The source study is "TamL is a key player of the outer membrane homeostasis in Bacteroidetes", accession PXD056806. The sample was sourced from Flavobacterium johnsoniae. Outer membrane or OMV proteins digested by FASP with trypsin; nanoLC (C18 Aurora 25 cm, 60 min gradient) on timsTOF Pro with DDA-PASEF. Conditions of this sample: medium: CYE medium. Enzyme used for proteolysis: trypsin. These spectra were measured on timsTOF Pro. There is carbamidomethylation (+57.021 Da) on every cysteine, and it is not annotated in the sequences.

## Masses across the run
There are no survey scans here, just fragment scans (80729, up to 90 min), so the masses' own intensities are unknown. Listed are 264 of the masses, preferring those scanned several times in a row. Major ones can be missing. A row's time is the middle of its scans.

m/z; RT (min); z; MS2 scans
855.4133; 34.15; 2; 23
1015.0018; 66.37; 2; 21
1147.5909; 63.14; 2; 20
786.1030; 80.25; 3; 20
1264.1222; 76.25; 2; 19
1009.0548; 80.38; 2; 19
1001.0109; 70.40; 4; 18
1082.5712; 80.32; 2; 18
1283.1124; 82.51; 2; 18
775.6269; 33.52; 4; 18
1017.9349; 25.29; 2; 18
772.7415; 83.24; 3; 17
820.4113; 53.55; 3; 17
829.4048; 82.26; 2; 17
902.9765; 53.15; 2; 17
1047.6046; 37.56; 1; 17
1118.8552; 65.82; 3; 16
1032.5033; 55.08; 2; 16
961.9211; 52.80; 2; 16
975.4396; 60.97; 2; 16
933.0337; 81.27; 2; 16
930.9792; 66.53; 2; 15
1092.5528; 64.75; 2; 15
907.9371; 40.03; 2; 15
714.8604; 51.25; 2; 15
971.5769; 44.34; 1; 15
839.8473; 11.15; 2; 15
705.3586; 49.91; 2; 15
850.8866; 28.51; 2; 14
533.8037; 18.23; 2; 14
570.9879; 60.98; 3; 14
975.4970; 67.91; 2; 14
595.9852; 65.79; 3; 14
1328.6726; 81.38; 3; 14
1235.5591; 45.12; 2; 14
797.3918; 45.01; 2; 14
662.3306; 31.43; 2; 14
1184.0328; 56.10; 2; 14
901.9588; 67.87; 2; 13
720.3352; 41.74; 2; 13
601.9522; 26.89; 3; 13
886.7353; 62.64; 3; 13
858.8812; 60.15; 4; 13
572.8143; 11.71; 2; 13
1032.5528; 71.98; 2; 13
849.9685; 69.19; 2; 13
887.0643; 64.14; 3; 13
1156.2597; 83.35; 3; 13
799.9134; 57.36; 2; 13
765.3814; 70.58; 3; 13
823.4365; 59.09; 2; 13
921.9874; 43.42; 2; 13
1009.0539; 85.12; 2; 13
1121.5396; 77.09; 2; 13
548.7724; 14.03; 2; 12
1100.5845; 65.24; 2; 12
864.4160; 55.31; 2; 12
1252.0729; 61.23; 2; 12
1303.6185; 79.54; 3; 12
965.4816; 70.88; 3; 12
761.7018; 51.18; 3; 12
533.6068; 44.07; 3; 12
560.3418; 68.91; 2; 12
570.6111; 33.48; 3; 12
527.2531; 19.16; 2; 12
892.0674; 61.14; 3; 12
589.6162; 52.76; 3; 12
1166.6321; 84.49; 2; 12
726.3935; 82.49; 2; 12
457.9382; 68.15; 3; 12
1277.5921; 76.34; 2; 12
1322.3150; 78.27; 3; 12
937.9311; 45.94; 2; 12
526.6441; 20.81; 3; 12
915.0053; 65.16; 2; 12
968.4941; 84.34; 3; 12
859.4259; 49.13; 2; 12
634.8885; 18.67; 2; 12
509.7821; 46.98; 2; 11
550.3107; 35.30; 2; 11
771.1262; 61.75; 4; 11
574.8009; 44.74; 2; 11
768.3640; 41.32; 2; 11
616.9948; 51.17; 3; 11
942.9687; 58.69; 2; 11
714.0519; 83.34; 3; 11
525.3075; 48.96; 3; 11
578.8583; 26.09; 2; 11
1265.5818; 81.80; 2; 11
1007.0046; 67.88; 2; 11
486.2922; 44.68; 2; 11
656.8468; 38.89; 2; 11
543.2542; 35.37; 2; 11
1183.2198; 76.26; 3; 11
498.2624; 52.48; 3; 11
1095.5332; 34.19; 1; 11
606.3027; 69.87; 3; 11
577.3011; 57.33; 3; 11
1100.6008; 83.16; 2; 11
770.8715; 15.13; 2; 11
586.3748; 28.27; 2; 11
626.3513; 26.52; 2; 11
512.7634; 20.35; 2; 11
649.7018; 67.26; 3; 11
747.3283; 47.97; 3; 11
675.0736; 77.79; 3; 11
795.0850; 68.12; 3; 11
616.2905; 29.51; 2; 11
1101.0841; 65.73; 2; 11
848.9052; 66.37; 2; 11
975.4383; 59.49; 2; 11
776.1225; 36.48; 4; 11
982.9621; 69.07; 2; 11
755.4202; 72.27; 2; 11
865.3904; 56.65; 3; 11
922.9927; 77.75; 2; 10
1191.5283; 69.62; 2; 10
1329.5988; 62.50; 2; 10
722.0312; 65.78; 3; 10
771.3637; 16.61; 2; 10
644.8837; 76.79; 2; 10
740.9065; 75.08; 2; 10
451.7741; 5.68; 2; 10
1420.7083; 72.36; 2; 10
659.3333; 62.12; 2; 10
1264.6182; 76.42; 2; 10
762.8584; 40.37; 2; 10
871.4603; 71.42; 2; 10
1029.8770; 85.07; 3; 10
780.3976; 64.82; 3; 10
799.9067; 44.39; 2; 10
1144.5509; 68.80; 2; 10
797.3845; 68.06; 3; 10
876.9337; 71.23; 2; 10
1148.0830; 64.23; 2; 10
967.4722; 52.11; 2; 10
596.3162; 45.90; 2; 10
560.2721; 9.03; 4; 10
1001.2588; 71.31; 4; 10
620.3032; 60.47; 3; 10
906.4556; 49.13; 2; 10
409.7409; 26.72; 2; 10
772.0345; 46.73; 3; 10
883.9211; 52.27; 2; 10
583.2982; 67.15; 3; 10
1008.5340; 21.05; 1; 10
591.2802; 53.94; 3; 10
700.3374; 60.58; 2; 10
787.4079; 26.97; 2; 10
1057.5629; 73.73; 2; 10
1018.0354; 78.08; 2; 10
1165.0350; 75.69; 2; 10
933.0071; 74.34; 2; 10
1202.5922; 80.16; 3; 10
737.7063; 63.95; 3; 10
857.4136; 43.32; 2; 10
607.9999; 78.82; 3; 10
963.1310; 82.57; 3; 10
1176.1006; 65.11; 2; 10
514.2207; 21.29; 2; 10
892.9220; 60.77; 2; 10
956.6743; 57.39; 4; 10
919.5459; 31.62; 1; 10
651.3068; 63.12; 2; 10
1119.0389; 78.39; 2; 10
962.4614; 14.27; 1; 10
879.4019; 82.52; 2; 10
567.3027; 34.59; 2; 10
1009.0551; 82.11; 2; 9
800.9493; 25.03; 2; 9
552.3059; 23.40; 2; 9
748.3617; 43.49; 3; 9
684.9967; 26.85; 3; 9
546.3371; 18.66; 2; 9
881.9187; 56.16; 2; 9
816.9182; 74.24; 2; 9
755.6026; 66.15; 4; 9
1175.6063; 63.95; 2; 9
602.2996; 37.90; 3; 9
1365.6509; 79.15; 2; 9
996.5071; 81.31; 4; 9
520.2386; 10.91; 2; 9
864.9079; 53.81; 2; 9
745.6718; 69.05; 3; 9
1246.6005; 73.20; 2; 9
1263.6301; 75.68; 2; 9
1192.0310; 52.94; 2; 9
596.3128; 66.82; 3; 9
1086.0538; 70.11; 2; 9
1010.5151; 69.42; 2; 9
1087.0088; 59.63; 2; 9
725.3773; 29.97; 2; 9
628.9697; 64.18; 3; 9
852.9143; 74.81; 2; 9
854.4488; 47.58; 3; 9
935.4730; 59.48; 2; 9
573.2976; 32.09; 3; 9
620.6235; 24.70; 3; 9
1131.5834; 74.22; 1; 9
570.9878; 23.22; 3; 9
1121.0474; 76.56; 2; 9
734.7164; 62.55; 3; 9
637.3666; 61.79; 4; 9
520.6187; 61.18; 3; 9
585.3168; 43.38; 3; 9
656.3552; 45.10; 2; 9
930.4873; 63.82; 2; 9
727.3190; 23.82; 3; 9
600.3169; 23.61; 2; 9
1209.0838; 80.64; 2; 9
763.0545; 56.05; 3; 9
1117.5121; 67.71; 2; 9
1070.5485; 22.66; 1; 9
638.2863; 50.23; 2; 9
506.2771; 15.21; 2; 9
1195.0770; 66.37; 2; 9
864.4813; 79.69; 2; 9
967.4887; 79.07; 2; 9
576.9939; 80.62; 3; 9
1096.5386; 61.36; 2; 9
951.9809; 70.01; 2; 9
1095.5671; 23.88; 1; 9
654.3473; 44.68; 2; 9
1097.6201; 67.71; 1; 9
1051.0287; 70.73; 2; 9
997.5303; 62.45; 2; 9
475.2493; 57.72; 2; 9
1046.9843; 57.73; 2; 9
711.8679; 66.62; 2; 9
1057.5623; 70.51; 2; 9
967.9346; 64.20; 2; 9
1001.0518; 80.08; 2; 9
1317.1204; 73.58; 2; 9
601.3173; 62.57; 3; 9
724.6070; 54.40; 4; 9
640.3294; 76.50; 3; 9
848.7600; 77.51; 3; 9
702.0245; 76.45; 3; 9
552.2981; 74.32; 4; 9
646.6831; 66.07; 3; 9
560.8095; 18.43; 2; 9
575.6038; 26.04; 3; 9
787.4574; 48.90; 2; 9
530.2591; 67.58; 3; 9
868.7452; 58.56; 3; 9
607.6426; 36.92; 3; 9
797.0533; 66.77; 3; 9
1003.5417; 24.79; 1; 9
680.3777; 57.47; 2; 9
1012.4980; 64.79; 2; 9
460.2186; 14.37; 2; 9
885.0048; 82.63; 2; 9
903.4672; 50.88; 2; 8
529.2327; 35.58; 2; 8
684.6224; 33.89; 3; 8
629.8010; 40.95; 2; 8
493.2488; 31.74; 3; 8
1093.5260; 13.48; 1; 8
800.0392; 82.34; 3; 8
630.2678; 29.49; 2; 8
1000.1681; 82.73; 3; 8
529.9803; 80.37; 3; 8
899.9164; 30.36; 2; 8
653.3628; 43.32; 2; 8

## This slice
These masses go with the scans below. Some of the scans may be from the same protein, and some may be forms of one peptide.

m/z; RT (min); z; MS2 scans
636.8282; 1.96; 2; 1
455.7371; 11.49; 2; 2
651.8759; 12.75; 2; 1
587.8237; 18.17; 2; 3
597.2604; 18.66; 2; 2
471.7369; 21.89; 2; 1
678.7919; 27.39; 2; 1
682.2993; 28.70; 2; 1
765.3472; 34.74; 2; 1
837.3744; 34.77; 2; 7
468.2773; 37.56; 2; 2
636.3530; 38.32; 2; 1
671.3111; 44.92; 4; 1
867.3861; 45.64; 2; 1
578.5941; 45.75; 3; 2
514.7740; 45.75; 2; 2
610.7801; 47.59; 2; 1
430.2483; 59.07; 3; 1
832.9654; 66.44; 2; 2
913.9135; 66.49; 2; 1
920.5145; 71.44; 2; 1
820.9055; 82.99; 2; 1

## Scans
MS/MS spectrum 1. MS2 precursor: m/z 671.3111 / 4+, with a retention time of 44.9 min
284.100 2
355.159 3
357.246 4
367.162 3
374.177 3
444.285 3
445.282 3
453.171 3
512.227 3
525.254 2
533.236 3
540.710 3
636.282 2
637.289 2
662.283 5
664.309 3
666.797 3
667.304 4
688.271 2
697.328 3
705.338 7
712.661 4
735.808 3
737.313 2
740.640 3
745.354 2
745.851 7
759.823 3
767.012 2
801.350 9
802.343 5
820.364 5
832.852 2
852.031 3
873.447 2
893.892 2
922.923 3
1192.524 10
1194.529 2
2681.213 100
ID: RDEFNASKEDPNEEFEYHSPLK as its M+1 isotope
Certainty: very likely, 85%
Source protein: Chromosome segregation protein (SAMN05444388_105335, A0A1M5PDV7)
Fragment assignments: 2681.213 [p], 1192.524 [b10], 745.851 [y12++ isotope], 662.283 [b5], 820.364 [b7], 802.343 [b7-H2O], 357.246 [y3], 666.797 [p-NH3++++], 367.162 [b6++], 444.285 [y4], 922.923 [y15-NH3++], 873.447 [y7], 745.354 [y12++], 636.282 [b11-H2O++]

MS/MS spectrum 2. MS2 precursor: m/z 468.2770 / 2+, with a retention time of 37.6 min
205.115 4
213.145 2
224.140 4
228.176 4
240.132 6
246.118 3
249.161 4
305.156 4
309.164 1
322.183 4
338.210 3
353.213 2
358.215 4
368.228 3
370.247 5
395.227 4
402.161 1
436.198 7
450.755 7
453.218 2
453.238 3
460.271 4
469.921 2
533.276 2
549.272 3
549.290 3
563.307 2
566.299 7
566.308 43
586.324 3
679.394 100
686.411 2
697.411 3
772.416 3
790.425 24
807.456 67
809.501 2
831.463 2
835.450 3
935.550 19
ID: KQLIMFR
Certainty: near certain, 99%
Source protein: Aminopeptidase (Fjoh_4511, A5FBB6)
Fragment assignments: 679.394 [y5], 807.456 [y6], 566.308 [y4], 790.425 [y6-NH3], 935.550 [p], 436.198 [y3-NH3], 240.132 [b2-NH3], 370.247 [b3], 305.156 [y2-NH3], 322.183 [y2], 358.215 [internal LIM], 549.290 [y4-NH3], 353.213 [b3-NH3]

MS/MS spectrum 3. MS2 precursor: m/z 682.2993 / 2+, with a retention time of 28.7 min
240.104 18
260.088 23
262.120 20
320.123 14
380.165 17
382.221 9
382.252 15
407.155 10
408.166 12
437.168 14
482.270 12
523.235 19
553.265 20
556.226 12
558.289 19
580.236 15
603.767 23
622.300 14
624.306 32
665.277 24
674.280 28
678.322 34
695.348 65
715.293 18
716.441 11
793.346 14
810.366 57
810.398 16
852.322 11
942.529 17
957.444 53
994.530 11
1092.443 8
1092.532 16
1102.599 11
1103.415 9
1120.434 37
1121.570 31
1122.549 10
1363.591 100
ID: SGDFFDAENHPK
Certainty: near certain, 99%
Source protein: Lipid/polyisoprenoid-binding YceI-like domain-containing protein (BKM63_09665, A0A1J7BT93)
Fragment assignments: 1363.591 [p], 695.348 [y6], 810.366 [y7], 957.444 [y8], 1120.434 [b10], 678.322 [y6-NH3], 624.306 [y5], 260.088 [b3], 793.346 [y7-NH3], 320.123 [internal GDF], 407.155 [b4], 1103.415 [b10-NH3], 1092.443 [a10]

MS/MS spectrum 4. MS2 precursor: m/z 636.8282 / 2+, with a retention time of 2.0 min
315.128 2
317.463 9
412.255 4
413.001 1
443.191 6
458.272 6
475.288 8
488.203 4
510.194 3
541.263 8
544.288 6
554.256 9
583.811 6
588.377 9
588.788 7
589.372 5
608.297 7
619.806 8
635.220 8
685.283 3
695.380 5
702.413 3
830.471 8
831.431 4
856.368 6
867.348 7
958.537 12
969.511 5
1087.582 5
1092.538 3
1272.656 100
ID: ANEQQNLEAKK
Certainty: near certain, 99%
Source protein: Chromosome segregation protein (SAMN05444388_105335, A0A1M5PDV7)
Fragment assignments: 1272.656 [p], 958.537 [y8], 588.377 [y5], 475.288 [y4], 830.471 [y7], 544.288 [y9++], 443.191 [b4], 1087.582 [y9], 702.413 [y6], 685.283 [b6], 315.128 [b3]

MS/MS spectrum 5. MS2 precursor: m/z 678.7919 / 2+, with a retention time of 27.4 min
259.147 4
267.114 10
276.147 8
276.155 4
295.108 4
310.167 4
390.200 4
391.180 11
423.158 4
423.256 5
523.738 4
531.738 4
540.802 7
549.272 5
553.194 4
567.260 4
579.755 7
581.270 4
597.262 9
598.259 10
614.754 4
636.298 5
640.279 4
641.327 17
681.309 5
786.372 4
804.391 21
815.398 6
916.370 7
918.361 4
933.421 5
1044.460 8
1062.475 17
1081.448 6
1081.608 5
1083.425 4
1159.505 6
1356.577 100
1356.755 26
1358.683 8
ID: YMEEYHLDEK
Certainty: near certain, 99%
Source protein: Aminopeptidase (Fjoh_4511, A5FBB6)
Fragment assignments: 1356.577 [p], 804.391 [y6], 641.327 [y5], 1062.475 [y8], 391.180 [y3], 267.114 [a2], 597.262 [y9++], 1044.460 [y8-H2O], 1081.448 [b8], 933.421 [y7], 553.194 [b4], 786.372 [y6-H2O], 295.108 [b2], 276.155 [y2], 531.738 [y8++]

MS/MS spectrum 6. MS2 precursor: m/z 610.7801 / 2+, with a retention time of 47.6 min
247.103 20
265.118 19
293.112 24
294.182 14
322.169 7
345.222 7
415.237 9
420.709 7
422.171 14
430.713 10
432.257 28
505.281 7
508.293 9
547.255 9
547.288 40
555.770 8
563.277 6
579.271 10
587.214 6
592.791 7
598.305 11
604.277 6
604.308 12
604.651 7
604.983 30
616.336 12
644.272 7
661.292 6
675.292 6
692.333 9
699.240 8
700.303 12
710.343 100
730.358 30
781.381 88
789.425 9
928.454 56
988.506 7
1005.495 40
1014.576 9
ID: EYFAYDSGIR
Certainty: near certain, 99%
Source protein: Aminopeptidase (Fjoh_4511, A5FBB6)
Fragment assignments: 710.343 [y6], 781.381 [y7], 928.454 [y8], 547.288 [y5], 432.257 [y4], 293.112 [b2], 265.118 [a2], 422.171 [b3-H2O], 692.333 [y6-H2O], 415.237 [y4-NH3], 345.222 [y3]

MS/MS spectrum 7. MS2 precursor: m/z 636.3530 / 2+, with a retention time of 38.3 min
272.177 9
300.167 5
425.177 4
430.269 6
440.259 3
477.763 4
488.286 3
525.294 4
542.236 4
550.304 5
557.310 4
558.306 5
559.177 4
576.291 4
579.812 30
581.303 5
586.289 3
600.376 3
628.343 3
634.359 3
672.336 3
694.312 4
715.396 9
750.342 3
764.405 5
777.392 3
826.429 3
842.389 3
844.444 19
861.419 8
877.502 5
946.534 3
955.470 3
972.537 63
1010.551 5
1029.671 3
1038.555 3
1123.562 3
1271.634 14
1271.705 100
ID: IWKEDIGPVSK
Certainty: toss-up, 50%
Other contenders: LWKEDIGPVSK [toss-up, 50%]
Source protein: Chromosome segregation protein (SAMN05444388_105335, A0A1M5PDV7)
Fragment assignments for the first candidate: 1271.705 [p], 972.537 [y9], 579.812 [y10++], 844.444 [y8], 715.396 [y7], 272.177 [a2], 430.269 [y4], 300.167 [b2], 477.763 [y9-H2O++], 557.310 [b4], 600.376 [y6], 1038.555 [b9], 672.336 [b5], 826.429 [y8-H2O]

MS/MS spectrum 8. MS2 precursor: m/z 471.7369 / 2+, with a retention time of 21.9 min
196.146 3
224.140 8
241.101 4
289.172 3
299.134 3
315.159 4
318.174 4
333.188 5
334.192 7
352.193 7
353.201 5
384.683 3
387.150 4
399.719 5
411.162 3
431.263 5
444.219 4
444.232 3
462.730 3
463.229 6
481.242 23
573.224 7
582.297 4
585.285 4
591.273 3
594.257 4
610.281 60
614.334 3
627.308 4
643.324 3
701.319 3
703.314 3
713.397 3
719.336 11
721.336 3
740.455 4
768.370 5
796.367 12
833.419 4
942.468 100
ID: unknown

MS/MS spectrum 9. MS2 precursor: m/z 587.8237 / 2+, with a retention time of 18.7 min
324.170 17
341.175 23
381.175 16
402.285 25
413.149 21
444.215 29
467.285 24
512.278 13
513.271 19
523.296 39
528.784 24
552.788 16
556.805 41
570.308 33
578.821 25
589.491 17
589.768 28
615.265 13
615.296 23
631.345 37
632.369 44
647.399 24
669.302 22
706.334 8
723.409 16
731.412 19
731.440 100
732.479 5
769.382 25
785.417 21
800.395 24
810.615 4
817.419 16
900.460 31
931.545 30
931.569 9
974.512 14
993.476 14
ID: ENSIVTEVRK
Certainty: near certain, 98%
Source protein: Chromosome segregation protein (SAMN05444388_105335, A0A1M5PDV7)
Fragment assignments: 731.440 [y6], 632.369 [y5], 523.296 [y9++], 444.215 [b4], 578.821 [p-H2O++], 402.285 [y3], 931.569 [y8]

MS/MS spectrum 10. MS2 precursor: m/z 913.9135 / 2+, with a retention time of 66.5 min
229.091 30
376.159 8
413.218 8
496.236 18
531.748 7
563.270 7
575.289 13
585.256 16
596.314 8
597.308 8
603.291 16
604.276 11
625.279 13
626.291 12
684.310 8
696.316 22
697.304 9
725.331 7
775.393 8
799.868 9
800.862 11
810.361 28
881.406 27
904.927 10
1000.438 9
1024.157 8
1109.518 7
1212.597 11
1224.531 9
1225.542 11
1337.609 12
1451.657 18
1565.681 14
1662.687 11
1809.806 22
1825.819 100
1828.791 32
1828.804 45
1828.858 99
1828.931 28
ID: NNFNLDDIANAEADYK
Certainty: near certain, 99%
Source protein: Aminopeptidase (Fjoh_4511, A5FBB6)
Fragment assignments: 229.091 [b2], 810.361 [y7], 881.406 [y8], 696.316 [y6], 496.236 [y4], 1451.657 [y13], 603.291 [b5], 575.289 [a5], 625.279 [y5], 1337.609 [y12], 1662.687 [b15-H2O], 1225.542 [y11 isotope], 1224.531 [y11], 799.868 [y14++], 1000.438 [b9-NH3], 376.159 [b3], 1109.518 [y10]

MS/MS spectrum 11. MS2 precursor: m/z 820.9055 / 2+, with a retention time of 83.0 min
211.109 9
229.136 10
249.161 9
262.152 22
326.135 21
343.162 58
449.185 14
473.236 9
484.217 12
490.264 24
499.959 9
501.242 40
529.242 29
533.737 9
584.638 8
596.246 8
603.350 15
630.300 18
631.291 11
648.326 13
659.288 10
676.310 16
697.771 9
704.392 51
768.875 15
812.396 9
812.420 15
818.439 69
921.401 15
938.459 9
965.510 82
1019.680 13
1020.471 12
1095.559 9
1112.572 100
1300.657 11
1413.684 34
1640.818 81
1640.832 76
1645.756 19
ID: NLDWFFNTIIDSR
Certainty: near certain, 99%
Source protein: Aminopeptidase (Fjoh_4511, A5FBB6)
Fragment assignments: 1112.572 [y9], 965.510 [y8], 1640.818 [p], 818.439 [y7], 343.162 [b3], 704.392 [y6], 1413.684 [y11], 529.242 [b4], 490.264 [y4], 262.152 [y2], 326.135 [b3-NH3], 676.310 [b5], 603.350 [y5], 449.185 [internal DWF], 659.288 [b5-NH3], 812.396 [p-NH3++], 211.109 [b2-NH3], 473.236 [y4-NH3], 1095.559 [y9-NH3]

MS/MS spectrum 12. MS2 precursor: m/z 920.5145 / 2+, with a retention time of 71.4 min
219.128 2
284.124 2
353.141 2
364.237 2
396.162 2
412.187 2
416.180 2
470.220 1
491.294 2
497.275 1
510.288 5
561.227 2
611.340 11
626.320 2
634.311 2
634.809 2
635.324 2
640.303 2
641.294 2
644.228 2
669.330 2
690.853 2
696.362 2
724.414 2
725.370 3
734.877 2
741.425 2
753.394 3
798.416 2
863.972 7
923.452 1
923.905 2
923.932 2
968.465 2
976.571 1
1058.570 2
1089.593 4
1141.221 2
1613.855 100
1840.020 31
ID: LLPGEQIDLHITYISK
Certainty: very likely, 90%
Source protein: Aminopeptidase (Fjoh_4511, A5FBB6)
Fragment assignments: 1613.855 [y14], 1840.020 [p], 611.340 [y5], 863.972 [y15++], 510.288 [b5], 1089.593 [y9], 284.124 [internal PGE], 364.237 [internal LHI]

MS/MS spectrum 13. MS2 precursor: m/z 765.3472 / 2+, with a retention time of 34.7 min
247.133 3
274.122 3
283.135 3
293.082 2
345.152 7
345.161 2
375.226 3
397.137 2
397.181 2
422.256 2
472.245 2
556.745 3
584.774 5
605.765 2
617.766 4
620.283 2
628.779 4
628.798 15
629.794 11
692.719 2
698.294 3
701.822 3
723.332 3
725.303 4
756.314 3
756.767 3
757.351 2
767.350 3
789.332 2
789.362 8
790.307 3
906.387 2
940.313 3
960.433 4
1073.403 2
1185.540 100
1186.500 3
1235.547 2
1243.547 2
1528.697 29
ID: SWAPQGNPDDSIDK
Certainty: likely, 80%
Source protein: Hypothetical lipoprotein (Fjoh_1034, A5FL42), if the peptide is right
Fragment assignments: 1185.540 [y11], 628.798 [y12++], 789.362 [y7], 345.152 [b3], 960.433 [y9], 723.332 [b7-H2O], 274.122 [b2], 375.226 [y3], 620.283 [y12-NH3++]

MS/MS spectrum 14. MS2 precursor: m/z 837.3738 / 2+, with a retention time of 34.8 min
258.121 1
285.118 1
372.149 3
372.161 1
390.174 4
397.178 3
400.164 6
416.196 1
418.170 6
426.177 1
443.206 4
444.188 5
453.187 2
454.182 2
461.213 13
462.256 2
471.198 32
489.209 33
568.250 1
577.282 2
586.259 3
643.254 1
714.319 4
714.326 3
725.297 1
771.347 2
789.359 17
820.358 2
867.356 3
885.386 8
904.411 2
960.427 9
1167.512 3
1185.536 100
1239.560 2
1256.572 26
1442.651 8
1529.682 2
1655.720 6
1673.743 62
ID: SGSWAPQGNPDDSIDK
Certainty: near certain, 99%
Source protein: Hypothetical lipoprotein (Fjoh_1034, A5FL42)
Fragment assignments: 1185.536 [y11], 1673.743 [p], 489.209 [b5], 471.198 [b5-H2O], 1256.572 [y12], 789.359 [y7], 461.213 [a5], 960.427 [y9], 885.386 [b9], 1442.651 [y13], 400.164 [b4-H2O], 418.170 [b4], 390.174 [a4], 443.206 [y8-H2O++], 714.319 [b7], 586.259 [b6], 1167.512 [y11-H2O], 771.347 [b8], 577.282 [y5], 462.256 [y4], 1239.560 [y12-NH3], 1529.682 [y14], 258.121 [internal WA], 568.250 [b6-H2O], 643.254 [internal PDDSID]

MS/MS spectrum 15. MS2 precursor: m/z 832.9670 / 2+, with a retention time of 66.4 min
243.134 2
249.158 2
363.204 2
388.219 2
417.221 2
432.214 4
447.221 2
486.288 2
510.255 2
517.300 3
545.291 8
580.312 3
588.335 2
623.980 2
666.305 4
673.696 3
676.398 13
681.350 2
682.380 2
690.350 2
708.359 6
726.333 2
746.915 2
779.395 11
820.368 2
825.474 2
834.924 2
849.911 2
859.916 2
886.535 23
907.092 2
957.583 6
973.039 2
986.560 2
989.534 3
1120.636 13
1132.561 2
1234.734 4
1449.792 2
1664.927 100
ID: SKTDIYAPIPVYGLK
Certainty: very likely, 90%
Source protein: Aminopeptidase (Fjoh_4511, A5FBB6)
Fragment assignments: 1664.927 [p], 886.535 [y8], 676.398 [y6], 1120.636 [y10], 779.395 [b7], 545.291 [b5], 957.583 [y9], 708.359 [b6], 432.214 [b4], 989.534 [b9], 517.300 [a5], 1449.792 [y13], 690.350 [b6-H2O]

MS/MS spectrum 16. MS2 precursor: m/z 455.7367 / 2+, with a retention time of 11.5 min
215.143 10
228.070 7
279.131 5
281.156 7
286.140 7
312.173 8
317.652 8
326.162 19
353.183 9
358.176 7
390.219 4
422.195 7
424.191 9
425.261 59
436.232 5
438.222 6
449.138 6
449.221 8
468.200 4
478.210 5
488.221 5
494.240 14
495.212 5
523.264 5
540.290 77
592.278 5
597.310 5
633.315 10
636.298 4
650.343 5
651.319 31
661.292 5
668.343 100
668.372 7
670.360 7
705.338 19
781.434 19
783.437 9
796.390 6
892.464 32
ID: ELQDLHR
Certainty: very likely, 90%
Source protein: Chromosome segregation protein (SAMN05444388_105335, A0A1M5PDV7)
Fragment assignments: 668.343 [y5], 540.290 [y4], 425.261 [y3], 651.319 [y5-NH3], 326.162 [y5-NH3++], 781.434 [y6], 215.143 [a2], 353.183 [b3-H2O], 312.173 [y2], 650.343 [y5-H2O], 523.264 [y4-NH3], 468.200 [b4-H2O]

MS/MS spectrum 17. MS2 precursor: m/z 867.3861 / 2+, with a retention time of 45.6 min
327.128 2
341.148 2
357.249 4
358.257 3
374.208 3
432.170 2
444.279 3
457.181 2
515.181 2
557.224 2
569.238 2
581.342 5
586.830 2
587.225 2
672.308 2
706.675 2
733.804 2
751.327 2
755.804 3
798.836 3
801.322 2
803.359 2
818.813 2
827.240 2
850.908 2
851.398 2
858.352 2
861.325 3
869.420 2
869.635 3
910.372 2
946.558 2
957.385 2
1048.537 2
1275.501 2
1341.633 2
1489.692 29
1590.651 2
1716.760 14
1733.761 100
ID: EDPNEEFEYHSPLK
Certainty: very likely, 90%
Source protein: Chromosome segregation protein (SAMN05444388_105335, A0A1M5PDV7)
Fragment assignments: 1733.761 [p], 1489.692 [y12], 581.342 [y5], 357.249 [y3], 444.279 [y4], 861.325 [b7]

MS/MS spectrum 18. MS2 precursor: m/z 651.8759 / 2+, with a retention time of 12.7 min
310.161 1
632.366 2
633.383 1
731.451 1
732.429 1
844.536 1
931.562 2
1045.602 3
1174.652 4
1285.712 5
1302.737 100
Against scan 9, the neutral mass is about 128.10 Da heavier. Shared peaks include that scan's y5, y6 and y8.
ID: KENSIVTEVRK
Certainty: very likely, 90%
Source protein: Chromosome segregation protein (SAMN05444388_105335, A0A1M5PDV7)
Fragment assignments: 1174.652 [y10], 1045.602 [y9], 632.366 [y5], 931.562 [y8], 731.451 [y6], 844.536 [y7]

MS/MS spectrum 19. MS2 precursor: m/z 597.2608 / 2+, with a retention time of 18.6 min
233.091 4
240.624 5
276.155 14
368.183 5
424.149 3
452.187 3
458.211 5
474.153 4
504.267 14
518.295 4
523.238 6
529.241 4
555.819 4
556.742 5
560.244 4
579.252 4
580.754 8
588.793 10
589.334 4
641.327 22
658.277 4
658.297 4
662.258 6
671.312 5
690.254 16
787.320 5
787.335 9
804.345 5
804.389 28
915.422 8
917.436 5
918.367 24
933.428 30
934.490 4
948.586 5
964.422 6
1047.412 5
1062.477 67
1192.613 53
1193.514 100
Relative to scan 5, the neutral mass is about 163.06 Da lighter. The peaks in common include that scan's y2, y5, y6, y7 and y8. Shifted by that mass: scan 5's b8 to 918.367 (b7 here).
ID: MEEYHLDEK
Certainty: near certain, 99%
Source protein: Aminopeptidase (Fjoh_4511, A5FBB6)
Fragment assignments: 1193.514 [p], 1062.477 [y8], 933.428 [y7], 804.389 [y6], 918.367 [b7], 641.327 [y5], 690.254 [b5], 504.267 [y4], 276.155 [y2], 915.422 [y7-H2O], 662.258 [a5], 1047.412 [b8], 458.211 [y7-H2O++], 529.241 [internal YHLD]

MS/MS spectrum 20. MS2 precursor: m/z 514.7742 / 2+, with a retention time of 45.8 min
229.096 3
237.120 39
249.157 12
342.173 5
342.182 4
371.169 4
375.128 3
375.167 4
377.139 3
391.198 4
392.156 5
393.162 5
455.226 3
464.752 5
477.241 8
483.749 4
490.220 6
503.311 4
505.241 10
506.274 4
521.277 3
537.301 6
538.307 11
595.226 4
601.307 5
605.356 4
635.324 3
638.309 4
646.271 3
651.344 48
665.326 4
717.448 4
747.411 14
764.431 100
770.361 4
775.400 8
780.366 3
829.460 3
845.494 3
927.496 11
ID: TYLNNYLK
Certainty: near certain, 99%
Source protein: Aminopeptidase (Fjoh_4511, A5FBB6)
Fragment assignments: 764.431 [y6], 651.344 [y5], 237.120 [a2], 747.411 [y6-NH3], 927.496 [y7], 505.241 [internal YLNN], 537.301 [y4], 392.156 [internal NNY], 391.198 [internal YLN], 229.096 [internal NN]

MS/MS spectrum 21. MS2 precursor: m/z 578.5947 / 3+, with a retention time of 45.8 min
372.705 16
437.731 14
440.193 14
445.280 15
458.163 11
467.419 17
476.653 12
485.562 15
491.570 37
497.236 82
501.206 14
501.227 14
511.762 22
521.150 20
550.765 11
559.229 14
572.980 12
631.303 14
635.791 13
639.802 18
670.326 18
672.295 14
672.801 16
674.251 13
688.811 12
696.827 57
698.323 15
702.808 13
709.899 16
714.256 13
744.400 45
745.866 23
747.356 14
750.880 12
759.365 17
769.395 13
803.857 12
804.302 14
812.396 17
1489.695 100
ID: EDPNEEFEYHSPLK
Certainty: very likely, 90%
Source protein: Chromosome segregation protein (SAMN05444388_105335, A0A1M5PDV7)
Fragment assignments: 1489.695 [y12], 497.236 [y12+++], 696.827 [y11++], 744.400 [y6], 639.802 [y10++], 372.705 [y6++], 714.256 [b6]

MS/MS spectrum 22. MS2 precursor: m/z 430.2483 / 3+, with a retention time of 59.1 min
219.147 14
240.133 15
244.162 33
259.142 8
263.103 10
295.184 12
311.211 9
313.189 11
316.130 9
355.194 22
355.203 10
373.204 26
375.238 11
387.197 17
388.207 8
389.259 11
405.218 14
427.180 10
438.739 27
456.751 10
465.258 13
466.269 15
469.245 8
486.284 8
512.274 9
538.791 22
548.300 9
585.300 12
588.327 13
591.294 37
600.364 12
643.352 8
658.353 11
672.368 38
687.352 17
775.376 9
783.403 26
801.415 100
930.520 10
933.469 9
ID: IVFKEWIEPK
Certainty: near certain, 99%
Source protein: Aminopeptidase (Fjoh_4511, A5FBB6)
Fragment assignments: 801.415 [y6], 672.368 [y5], 591.294 [internal FKEW], 244.162 [y2], 373.204 [y3], 783.403 [y6-H2O], 355.194 [y3-H2O], 538.791 [y8++], 588.327 [y9++], 465.258 [y7++], 375.238 [internal VFK], 456.751 [y7-NH3++], 316.130 [internal EW], 486.284 [y4]

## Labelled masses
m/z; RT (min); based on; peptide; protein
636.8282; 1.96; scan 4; ANEQQNLEAKK; Chromosome segregation protein (A0A1M5PDV7)
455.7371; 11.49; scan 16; ELQDLHR; Chromosome segregation protein (A0A1M5PDV7)
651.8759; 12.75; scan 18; KENSIVTEVRK; Chromosome segregation protein (A0A1M5PDV7)
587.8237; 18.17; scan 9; ENSIVTEVRK; Chromosome segregation protein (A0A1M5PDV7)
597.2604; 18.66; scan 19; MEEYHLDEK; Aminopeptidase (A5FBB6)
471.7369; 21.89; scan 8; unassigned; -
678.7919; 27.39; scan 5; YMEEYHLDEK; Aminopeptidase (A5FBB6)
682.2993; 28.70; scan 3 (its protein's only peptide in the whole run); SGDFFDAENHPK; Lipid/polyisoprenoid-binding YceI-like domain-containing protein (A0A1J7BT93) (rests on one peptide)
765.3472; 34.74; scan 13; SWAPQGNPDDSIDK (uncertain); Hypothetical lipoprotein (A5FL42), if the peptide is right
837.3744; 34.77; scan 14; SGSWAPQGNPDDSIDK; Hypothetical lipoprotein (A5FL42)
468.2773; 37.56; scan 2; KQLIMFR; Aminopeptidase (A5FBB6)
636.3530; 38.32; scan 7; IWKEDIGPVSK (I or L uncertain); Chromosome segregation protein (A0A1M5PDV7)
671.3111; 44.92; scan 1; RDEFNASKEDPNEEFEYHSPLK as its M+1 isotope; Chromosome segregation protein (A0A1M5PDV7)
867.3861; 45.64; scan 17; EDPNEEFEYHSPLK; Chromosome segregation protein (A0A1M5PDV7)
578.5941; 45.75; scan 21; EDPNEEFEYHSPLK; Chromosome segregation protein (A0A1M5PDV7)
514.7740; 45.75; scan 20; TYLNNYLK; Aminopeptidase (A5FBB6)
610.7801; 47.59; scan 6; EYFAYDSGIR; Aminopeptidase (A5FBB6)
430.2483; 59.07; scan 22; IVFKEWIEPK; Aminopeptidase (A5FBB6)
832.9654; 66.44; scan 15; SKTDIYAPIPVYGLK; Aminopeptidase (A5FBB6)
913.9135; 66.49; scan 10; NNFNLDDIANAEADYK; Aminopeptidase (A5FBB6)
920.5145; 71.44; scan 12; LLPGEQIDLHITYISK; Aminopeptidase (A5FBB6)
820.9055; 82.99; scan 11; NLDWFFNTIIDSR; Aminopeptidase (A5FBB6)

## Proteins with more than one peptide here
- Scans 1, 4, 7, 9, 16, 17, 18 and 21: 7 peptides of Chromosome segregation protein (SAMN05444388_105335, A0A1M5PDV7). These scans cover residues 134-155, 287-304, 334-344 and 624-634 of its 659 residues.
- Scans 2, 5, 6, 10, 11, 12, 15, 19, 20 and 22: 10 peptides of Aminopeptidase (Fjoh_4511, A5FBB6). These scans cover residues 103-118, 155-170, 305-312, 337-346, 455-467, 490-504, 508-517, 682-688 and 855-864 of its 915 residues.